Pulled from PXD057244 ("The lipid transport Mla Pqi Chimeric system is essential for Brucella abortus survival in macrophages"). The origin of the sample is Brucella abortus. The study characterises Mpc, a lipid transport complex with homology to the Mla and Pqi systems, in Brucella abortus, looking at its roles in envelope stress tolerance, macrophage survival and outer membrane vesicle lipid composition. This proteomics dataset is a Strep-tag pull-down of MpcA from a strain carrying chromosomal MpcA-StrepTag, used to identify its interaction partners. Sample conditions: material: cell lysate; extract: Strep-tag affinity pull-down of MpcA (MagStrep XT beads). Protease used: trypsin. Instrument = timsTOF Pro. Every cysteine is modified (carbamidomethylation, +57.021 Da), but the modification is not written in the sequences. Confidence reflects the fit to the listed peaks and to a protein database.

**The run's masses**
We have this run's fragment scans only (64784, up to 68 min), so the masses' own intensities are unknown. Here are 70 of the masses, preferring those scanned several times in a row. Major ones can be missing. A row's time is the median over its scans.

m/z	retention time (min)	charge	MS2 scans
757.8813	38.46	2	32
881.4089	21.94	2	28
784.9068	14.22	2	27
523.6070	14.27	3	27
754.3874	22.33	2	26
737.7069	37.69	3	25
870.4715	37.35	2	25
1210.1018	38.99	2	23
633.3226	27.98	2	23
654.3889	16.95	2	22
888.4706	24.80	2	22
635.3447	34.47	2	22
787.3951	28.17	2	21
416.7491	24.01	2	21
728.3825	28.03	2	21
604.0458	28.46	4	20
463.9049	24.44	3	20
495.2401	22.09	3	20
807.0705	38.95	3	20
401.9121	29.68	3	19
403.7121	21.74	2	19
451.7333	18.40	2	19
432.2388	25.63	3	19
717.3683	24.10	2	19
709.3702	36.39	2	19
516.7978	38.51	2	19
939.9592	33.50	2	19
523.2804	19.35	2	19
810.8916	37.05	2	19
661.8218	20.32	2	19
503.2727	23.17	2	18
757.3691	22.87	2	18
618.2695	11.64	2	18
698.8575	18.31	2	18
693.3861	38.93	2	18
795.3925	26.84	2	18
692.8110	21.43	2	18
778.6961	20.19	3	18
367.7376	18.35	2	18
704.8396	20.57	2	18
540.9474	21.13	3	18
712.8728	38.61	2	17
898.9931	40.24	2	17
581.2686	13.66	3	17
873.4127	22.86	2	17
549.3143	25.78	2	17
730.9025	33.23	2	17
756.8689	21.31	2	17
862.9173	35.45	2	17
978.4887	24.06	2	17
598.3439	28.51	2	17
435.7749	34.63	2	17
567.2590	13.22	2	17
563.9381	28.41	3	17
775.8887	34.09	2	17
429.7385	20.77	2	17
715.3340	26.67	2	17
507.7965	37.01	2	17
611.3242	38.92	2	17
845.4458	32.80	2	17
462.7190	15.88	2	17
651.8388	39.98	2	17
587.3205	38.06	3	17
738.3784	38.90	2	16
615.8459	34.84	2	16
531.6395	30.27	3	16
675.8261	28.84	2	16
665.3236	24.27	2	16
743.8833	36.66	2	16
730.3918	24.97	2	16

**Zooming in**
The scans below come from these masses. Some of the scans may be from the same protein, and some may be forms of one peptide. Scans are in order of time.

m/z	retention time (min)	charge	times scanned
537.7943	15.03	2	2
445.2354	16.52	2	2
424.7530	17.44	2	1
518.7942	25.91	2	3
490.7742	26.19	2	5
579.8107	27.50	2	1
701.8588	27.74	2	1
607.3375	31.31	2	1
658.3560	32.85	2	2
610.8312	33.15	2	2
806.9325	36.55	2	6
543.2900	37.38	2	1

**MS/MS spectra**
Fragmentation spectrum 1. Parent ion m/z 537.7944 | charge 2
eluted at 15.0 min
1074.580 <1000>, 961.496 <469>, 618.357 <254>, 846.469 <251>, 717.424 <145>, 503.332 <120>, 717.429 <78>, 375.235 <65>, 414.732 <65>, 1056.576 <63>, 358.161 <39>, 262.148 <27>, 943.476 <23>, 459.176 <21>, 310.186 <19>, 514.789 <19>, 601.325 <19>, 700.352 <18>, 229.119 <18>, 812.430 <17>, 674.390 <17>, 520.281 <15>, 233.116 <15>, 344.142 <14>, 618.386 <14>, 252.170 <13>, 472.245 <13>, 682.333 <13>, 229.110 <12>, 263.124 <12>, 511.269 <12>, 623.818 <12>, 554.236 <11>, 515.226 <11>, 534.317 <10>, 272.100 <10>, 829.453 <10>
First choice: IDEVDKISR
Reliability: high
Other contenders: nothing close
From: ATP-dependent Clp protease ATP-binding subunit ClpX (clpX, Q9L7X5)
Fragment annotation:
1074.580  parent
961.496  y8
618.357  y5
846.469  y7
717.424  y6
503.332  y4
375.235  y3
414.732  y7-H2O²⁺
358.161  b3
262.148  y2
943.476  y8-H2O
459.176  internal DEVD
601.325  y5-NH3
700.352  b6
229.119  b2
252.170  y4²⁺
472.245  y8-H2O²⁺

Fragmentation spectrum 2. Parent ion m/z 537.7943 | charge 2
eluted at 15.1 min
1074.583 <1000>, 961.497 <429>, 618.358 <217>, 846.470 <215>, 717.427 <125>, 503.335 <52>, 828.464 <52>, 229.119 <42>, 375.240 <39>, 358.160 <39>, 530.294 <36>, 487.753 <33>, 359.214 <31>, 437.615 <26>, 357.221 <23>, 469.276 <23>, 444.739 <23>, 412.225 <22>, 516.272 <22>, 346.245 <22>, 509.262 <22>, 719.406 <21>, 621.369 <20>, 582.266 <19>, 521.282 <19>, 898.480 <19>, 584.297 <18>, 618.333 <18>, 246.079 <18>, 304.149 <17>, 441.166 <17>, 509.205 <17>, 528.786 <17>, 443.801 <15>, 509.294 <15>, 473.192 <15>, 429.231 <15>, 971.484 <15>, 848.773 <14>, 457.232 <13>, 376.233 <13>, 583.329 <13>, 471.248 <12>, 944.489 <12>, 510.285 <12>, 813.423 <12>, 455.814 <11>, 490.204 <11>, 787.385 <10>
Same precursor as scan 1 and at about the same time. Shared peaks include that scan's b2, b3, y3, y4, y5, y6, y7 and y8.
First choice: IDEVDKISR
Reliability: high
Other contenders: nothing close
From: ATP-dependent Clp protease ATP-binding subunit ClpX (clpX, Q9L7X5)
Fragment annotation:
1074.583  parent
961.497  y8
618.358  y5
846.470  y7
717.427  y6
503.335  y4
828.464  y7-H2O
229.119  b2
375.240  y3
358.160  b3
359.214  y6²⁺
357.221  y3-H2O
528.786  parent-H2O²⁺
457.232  b4
813.423  b7

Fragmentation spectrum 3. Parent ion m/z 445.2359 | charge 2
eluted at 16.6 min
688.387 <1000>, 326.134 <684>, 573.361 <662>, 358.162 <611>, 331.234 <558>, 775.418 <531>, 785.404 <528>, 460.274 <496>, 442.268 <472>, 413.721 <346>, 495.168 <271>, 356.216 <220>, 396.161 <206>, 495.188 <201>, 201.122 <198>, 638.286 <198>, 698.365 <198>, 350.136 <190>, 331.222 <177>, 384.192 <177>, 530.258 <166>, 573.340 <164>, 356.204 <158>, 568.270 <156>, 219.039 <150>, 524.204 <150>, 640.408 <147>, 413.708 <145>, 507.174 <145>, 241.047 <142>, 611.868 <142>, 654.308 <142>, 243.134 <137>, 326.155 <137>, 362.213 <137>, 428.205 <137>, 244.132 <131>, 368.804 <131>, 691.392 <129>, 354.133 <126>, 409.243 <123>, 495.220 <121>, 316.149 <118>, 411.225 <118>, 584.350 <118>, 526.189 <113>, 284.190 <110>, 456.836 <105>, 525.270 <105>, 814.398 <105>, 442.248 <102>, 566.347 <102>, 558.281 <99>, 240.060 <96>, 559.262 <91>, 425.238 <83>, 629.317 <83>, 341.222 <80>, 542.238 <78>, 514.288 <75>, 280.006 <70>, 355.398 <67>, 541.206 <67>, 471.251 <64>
First choice: NSDIELAK
Reliability: high
Other contenders: nothing close
From: ATP-dependent Clp protease ATP-binding subunit ClpX (clpX, Q9L7X5)
Fragment annotation:
688.387  y6
573.361  y5
358.162  internal DIE
331.234  y3
775.418  y7
460.274  y4
442.268  y4-H2O
356.216  internal IEL
201.122  y2-NH3
654.308  b6-H2O
316.149  internal SDI

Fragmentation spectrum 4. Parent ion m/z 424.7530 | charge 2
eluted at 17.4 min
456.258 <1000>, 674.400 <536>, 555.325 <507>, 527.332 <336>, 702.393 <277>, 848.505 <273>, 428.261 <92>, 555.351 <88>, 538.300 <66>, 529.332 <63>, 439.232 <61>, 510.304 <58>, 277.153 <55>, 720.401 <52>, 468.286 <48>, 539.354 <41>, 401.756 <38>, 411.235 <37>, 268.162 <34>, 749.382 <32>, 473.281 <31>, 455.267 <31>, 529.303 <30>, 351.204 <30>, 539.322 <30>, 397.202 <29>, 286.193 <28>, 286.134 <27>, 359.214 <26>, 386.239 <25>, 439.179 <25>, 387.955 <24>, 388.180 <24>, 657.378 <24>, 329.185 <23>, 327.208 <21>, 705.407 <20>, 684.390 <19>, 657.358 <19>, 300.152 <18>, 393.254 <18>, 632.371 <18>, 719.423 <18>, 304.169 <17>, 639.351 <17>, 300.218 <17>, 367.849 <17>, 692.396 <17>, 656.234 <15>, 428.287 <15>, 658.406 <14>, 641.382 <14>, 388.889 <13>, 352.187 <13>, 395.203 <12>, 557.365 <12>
First choice: RIGEVFK
Reliability: fairly high
Other contenders: nothing close
From: ATP-dependent Clp protease ATP-binding subunit ClpX (clpX, Q9L7X5)
Fragment annotation:
456.258  b4
674.400  a6
555.325  b5
527.332  a5
702.393  b6
428.261  a4
538.300  b5-NH3
439.232  b4-NH3
277.153  y2-NH3
327.208  b3
684.390  b6-H2O
393.254  y3
692.396  y6

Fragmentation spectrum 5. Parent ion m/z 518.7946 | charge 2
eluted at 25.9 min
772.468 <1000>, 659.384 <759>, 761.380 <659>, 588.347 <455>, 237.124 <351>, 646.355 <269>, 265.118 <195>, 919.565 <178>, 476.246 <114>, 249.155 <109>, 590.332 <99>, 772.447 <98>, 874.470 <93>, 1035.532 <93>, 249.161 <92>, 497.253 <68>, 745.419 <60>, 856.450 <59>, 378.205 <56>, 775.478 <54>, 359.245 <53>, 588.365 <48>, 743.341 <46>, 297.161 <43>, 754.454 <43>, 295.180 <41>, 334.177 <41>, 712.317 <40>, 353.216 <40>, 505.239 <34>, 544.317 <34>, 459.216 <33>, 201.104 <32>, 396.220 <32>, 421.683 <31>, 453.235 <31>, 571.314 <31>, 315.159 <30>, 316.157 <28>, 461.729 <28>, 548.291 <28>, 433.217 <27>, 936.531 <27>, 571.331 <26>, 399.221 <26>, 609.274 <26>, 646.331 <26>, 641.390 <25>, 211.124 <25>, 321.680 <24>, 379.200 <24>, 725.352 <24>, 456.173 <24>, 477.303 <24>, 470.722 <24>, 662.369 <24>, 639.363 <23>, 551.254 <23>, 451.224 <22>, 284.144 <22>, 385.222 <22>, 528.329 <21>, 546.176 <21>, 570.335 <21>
First choice: TYLAQTLAR
Reliability: high
Other contenders: nothing close
From: ATP-dependent Clp protease ATP-binding subunit ClpX (clpX, Q9L7X5)
Fragment annotation:
772.468  y7
659.384  y6
588.347  y5
237.124  a2
265.118  b2
378.205  b3
754.454  y7-H2O
321.680  y6-NH3²⁺
570.335  y5-H2O
Likely also present: YLDGLTAER, 2+, precursor 519.27. Ions: y4 476.246, y6 646.355, y7 761.380, y8 874.470

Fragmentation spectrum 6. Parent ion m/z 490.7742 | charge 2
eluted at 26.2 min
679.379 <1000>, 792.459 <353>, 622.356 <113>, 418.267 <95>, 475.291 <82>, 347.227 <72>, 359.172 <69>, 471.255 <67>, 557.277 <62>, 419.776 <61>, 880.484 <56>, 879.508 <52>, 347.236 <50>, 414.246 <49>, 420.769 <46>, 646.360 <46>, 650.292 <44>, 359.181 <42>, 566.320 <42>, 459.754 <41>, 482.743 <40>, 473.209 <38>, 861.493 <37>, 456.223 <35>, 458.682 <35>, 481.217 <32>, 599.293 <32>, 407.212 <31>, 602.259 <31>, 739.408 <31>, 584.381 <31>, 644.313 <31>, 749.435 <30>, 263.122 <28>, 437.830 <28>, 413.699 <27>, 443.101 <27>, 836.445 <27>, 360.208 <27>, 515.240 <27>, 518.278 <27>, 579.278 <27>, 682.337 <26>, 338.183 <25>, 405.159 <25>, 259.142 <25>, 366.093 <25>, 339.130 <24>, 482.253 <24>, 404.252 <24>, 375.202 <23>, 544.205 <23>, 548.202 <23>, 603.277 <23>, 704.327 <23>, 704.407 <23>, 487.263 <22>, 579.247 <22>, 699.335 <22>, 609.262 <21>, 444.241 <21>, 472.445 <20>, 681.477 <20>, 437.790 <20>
First choice: TSIGFGATVK
Reliability: high
Other contenders: nothing close
From: ATP-dependent Clp protease ATP-binding subunit ClpX (clpX, Q9L7X5)
Fragment annotation:
679.379  y7
792.459  y8
622.356  y6
418.267  y4
475.291  y5
347.227  y3
879.508  y9
861.493  y9-H2O
482.253  parent-NH3²⁺
375.202  internal IGFG

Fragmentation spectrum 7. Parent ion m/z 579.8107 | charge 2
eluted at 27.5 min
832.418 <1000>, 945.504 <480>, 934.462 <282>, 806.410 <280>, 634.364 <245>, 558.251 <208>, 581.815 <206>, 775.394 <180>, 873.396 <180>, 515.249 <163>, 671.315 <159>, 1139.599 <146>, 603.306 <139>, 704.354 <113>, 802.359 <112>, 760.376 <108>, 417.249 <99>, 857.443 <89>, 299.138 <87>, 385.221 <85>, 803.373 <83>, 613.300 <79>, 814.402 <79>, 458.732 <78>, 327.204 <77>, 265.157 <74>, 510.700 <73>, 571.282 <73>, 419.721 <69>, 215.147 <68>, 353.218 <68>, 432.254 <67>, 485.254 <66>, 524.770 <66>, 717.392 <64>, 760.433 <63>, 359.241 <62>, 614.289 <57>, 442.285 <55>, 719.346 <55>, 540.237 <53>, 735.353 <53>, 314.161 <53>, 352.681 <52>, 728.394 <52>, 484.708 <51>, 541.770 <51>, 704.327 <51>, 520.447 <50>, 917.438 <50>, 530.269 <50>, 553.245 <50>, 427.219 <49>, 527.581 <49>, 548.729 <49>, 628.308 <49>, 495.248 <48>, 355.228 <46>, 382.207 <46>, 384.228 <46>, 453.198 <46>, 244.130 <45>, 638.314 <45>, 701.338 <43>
First choice: NVIGATADELR
Reliability: high
Other contenders: nothing close
From: NifU-related protein (BruAb1_1079, Q57D62)
Fragment annotation:
832.418  y8
945.504  y9
775.394  y7
515.249  y4-NH3
603.306  y5
704.354  y6
417.249  y3
814.402  y8-H2O
327.204  b3
352.681  y6²⁺
384.228  b4
244.130  internal ATA

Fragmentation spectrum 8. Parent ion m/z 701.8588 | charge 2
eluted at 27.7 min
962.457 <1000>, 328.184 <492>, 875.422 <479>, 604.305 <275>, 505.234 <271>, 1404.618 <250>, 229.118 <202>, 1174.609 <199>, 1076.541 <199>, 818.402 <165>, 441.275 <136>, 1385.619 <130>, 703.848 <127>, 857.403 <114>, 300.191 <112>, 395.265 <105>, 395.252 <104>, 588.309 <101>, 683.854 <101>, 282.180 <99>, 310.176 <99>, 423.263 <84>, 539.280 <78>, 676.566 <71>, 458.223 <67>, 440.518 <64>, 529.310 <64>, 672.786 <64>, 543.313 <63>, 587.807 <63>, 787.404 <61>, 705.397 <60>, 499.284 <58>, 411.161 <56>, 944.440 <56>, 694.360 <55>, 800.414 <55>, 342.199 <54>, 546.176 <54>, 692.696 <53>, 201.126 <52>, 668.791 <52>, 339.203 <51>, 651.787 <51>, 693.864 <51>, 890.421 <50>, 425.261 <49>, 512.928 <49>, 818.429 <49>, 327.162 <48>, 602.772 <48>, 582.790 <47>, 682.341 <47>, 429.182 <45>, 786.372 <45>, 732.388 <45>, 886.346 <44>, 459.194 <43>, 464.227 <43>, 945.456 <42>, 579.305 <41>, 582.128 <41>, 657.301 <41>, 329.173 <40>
First choice: EVVISGDVVDGSAR
Reliability: high
Other contenders: nothing close
From: ATP-dependent Clp protease ATP-binding subunit ClpX (clpX, Q9L7X5)
Fragment annotation:
962.457  y10
328.184  b3
875.422  y9
604.305  y6
505.234  y5
229.118  b2
1174.609  y12
818.402  y8
441.275  b4
857.403  y9-H2O
300.191  a3
310.176  b3-H2O
423.263  b4-H2O
587.807  y12²⁺
944.440  y10-H2O
201.126  a2
682.341  b7-H2O

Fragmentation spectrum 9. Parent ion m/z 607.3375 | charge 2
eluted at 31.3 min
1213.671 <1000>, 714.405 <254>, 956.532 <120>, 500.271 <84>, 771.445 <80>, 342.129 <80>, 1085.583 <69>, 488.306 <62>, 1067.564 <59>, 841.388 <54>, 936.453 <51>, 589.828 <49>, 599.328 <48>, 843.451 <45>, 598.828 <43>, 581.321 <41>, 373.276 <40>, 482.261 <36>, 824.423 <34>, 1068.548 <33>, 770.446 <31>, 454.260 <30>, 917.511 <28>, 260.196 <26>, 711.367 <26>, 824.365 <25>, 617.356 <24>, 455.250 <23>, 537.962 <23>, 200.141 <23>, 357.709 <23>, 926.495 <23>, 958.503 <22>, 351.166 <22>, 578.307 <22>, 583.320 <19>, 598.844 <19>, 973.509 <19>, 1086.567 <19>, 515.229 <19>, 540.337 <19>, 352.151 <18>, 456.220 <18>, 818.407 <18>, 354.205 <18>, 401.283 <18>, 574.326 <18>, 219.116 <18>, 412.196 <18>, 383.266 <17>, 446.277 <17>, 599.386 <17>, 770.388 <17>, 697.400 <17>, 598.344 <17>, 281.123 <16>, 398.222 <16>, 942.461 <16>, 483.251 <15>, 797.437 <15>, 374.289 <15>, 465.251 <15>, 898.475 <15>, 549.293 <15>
First choice: KELEPEDLLK
Reliability: high
Other contenders: nothing close
From: ATP-dependent Clp protease ATP-binding subunit ClpX (clpX, Q9L7X5)
Fragment annotation:
1213.671  parent
714.405  y6
956.532  y8
500.271  b4
342.129  internal PED
1085.583  y9
488.306  y4
1067.564  b9
841.388  b7
936.453  b8-H2O
599.328  y5-H2O
843.451  y7
598.828  parent-NH3²⁺
373.276  y3
482.261  b4-H2O
1068.548  y9-NH3
260.196  y2
824.365  b7-NH3
617.356  y5
357.709  y6²⁺
354.205  b3-NH3
412.196  b7-H2O²⁺
483.251  b4-NH3

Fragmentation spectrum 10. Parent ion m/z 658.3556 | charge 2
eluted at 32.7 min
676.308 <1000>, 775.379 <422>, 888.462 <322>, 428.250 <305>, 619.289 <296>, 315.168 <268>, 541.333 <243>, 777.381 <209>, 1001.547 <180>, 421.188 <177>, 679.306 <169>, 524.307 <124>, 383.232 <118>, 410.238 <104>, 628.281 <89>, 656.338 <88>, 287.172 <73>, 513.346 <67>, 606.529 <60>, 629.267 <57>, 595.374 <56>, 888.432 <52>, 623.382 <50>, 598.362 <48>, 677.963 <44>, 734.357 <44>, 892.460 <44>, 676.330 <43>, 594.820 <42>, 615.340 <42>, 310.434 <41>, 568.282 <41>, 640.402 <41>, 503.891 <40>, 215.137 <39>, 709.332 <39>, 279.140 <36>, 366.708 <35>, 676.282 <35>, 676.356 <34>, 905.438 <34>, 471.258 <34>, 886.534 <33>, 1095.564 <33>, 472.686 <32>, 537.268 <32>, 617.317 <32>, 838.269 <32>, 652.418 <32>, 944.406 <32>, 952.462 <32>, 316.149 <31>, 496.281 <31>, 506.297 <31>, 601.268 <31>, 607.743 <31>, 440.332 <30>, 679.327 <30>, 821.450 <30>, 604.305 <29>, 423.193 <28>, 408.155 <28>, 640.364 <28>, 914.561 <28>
First choice: SNILLVGPTGCGK
Reliability: high
Other contenders: nothing close
From: ATP-dependent Clp protease ATP-binding subunit ClpX (clpX, Q9L7X5)
Fragment annotation:
676.308  y7
775.379  y8
888.462  y9
428.250  b4
619.289  y6
315.168  b3
541.333  b5
1001.547  y10
421.188  y4
524.307  b5-NH3
410.238  b4-H2O
287.172  a3
623.382  b6-NH3
640.402  b6
1095.564  b11-NH3
601.268  y6-H2O

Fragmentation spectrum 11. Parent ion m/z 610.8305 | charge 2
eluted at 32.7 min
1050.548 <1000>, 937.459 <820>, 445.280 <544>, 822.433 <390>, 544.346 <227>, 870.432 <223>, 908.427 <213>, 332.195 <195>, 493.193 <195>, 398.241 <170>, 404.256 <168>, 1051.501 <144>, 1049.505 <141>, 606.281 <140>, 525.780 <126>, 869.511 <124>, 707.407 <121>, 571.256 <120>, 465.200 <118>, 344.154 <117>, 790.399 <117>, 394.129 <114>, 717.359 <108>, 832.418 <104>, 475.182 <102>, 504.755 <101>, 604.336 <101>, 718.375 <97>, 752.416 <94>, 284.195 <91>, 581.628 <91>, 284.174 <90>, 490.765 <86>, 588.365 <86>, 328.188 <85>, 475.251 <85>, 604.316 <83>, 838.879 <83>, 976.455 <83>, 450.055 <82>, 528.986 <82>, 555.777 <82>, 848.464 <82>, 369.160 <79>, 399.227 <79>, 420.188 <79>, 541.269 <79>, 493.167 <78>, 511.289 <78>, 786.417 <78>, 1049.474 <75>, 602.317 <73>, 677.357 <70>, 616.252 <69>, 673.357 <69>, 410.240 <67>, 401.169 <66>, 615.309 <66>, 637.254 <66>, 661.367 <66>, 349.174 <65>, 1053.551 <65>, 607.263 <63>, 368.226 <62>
First choice: AVLDDYVIGQK
Reliability: high
Other contenders: nothing close
From: ATP-dependent Clp protease ATP-binding subunit ClpX (clpX, Q9L7X5)
Fragment annotation:
1050.548  y9
937.459  y8
445.280  y4
822.433  y7
544.346  y5
332.195  y3
493.193  internal DDYV
398.241  internal VIGQ
525.780  y9²⁺
707.407  y6
284.195  b3
328.188  internal VLD
399.227  b4
602.317  parent-NH3²⁺

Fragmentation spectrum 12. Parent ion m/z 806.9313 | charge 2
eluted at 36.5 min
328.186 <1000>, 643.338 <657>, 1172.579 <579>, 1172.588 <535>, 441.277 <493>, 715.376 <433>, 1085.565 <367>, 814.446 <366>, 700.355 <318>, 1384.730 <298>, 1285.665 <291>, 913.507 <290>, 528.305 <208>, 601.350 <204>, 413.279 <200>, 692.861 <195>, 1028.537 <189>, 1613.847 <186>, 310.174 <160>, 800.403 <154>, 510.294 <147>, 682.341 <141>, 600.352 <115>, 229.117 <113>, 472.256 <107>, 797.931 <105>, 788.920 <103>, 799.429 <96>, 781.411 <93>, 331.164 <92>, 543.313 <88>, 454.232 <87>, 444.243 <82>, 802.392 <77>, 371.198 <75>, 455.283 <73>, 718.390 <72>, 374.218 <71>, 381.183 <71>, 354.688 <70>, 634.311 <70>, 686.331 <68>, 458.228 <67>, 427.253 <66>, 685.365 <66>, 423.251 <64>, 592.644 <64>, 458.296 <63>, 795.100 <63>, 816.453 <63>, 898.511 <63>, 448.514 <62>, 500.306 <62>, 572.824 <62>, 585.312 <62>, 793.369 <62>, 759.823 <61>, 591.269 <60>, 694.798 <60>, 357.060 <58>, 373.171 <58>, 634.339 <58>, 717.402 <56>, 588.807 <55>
Compared with scan 8, the neutral mass is about 210.14 Da heavier. The peaks in common include scan 8's b2, b3 and b4. Shifted by that mass: scan 8's y5 to 715.376 (y7 here), y6 to 814.446 (y8 here), y8 to 1028.537 (y10 here), y9 to 1085.565 (y11 here), y10 to 1172.588 (y12 here).
First choice: EVVISGDVVDGSARPL
Reliability: high
Other contenders: nothing close
From: ATP-dependent Clp protease ATP-binding subunit ClpX (clpX, Q9L7X5)
Fragment annotation:
328.186  b3
643.338  y13²⁺
1172.588  y12
441.277  b4
715.376  y7
1085.565  y11
814.446  y8
700.355  b7
1384.730  b14
1285.665  y13
913.507  y9
528.305  b5
413.279  a4
692.861  b14²⁺
1028.537  y10
310.174  b3-H2O
510.294  b5-H2O
682.341  b7-H2O
600.352  y6
229.117  b2
797.931  parent-H2O²⁺
799.429  b8
781.411  b8-H2O
373.171  internal ISGD
634.339  y13-H2O²⁺

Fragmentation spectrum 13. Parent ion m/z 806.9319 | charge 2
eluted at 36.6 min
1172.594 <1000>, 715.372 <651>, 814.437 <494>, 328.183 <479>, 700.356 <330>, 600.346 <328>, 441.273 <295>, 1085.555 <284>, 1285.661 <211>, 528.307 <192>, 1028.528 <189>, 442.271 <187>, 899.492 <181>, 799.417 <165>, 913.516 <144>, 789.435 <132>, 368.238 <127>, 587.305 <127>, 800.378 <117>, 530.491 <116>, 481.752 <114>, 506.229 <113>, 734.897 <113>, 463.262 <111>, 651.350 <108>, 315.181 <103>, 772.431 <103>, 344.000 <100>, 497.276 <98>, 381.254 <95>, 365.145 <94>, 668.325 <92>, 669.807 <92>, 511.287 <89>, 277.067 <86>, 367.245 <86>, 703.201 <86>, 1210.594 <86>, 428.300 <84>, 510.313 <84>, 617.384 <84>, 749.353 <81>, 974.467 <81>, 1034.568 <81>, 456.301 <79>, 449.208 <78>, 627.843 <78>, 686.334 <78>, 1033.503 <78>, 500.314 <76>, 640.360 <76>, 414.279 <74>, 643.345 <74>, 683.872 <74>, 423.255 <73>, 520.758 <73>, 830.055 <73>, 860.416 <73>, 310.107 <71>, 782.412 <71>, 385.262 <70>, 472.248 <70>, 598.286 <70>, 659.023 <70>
Same precursor as scan 12 and at about the same time. Shared peaks include scan 12's y7, y8, y9, y10, y11, y12, y13 and y13²⁺.
First choice: EVVISGDVVDGSARPL
Reliability: high
Other contenders: nothing close
From: ATP-dependent Clp protease ATP-binding subunit ClpX (clpX, Q9L7X5)
Fragment annotation:
1172.594  y12
715.372  y7
814.437  y8
328.183  b3
700.356  b7
600.346  y6
441.273  b4
1085.555  y11
1285.661  y13
528.307  b5
1028.528  y10
799.417  b8
913.516  y9
367.245  y3-H2O
1210.594  b13-H2O
456.301  y4
643.345  y13²⁺
683.872  y14-H2O²⁺
423.255  b4-H2O
385.262  y3

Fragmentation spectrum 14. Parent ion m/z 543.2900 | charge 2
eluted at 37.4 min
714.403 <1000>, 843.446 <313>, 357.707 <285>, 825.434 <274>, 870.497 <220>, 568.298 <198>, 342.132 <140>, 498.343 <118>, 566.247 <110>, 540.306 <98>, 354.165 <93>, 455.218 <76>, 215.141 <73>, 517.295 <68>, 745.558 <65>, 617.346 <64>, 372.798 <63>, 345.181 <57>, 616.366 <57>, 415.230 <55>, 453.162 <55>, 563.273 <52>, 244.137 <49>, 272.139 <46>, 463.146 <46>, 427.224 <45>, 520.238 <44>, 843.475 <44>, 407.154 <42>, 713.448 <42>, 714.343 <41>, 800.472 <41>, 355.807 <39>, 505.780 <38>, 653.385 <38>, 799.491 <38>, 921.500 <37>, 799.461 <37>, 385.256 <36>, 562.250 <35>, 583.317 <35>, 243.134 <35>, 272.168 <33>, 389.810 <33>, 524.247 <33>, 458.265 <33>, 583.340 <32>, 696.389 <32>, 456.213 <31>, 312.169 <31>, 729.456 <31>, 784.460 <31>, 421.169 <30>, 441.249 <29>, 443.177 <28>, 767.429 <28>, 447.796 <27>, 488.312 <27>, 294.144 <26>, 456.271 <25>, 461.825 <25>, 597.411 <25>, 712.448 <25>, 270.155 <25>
Against scan 9, this peptide measures about 128.10 Da lighter. Recurring here: that scan's y4, y5, y6, y6²⁺ and y7.
First choice: ELEPEDLLK
Reliability: high
Other contenders: nothing close
From: ATP-dependent Clp protease ATP-binding subunit ClpX (clpX, Q9L7X5)
Fragment annotation:
714.403  y6
843.446  y7
357.707  y6²⁺
825.434  y7-H2O
568.298  internal PEDLL
342.132  internal PED
354.165  b3-H2O
215.141  a2
617.346  y5
243.134  b2
696.389  y6-H2O
488.312  y4

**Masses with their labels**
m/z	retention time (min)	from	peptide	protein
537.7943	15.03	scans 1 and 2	IDEVDKISR	clpX
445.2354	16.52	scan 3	NSDIELAK	clpX
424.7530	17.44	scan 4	RIGEVFK	clpX
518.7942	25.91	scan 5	TYLAQTLAR	clpX
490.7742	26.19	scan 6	TSIGFGATVK	clpX
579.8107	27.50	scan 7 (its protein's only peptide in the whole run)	NVIGATADELR	NifU-related protein (Q57D62) (rests on one peptide)
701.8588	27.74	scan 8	EVVISGDVVDGSAR	clpX
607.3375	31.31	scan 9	KELEPEDLLK	clpX
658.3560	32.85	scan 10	SNILLVGPTGCGK	clpX
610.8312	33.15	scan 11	AVLDDYVIGQK	clpX
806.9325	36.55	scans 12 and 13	EVVISGDVVDGSARPL	clpX
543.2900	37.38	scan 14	ELEPEDLLK	clpX

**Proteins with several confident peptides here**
- Scans 1, 2, 3, 4, 5, 6, 8, 9, 10, 11, 12, 13 and 14: 11 peptides of ATP-dependent Clp protease ATP-binding subunit ClpX (clpX, Q9L7X5). These scans cover residues 73-83, 106-135, 184-192, 266-275, 281-296 and 394-409 of its 424 residues.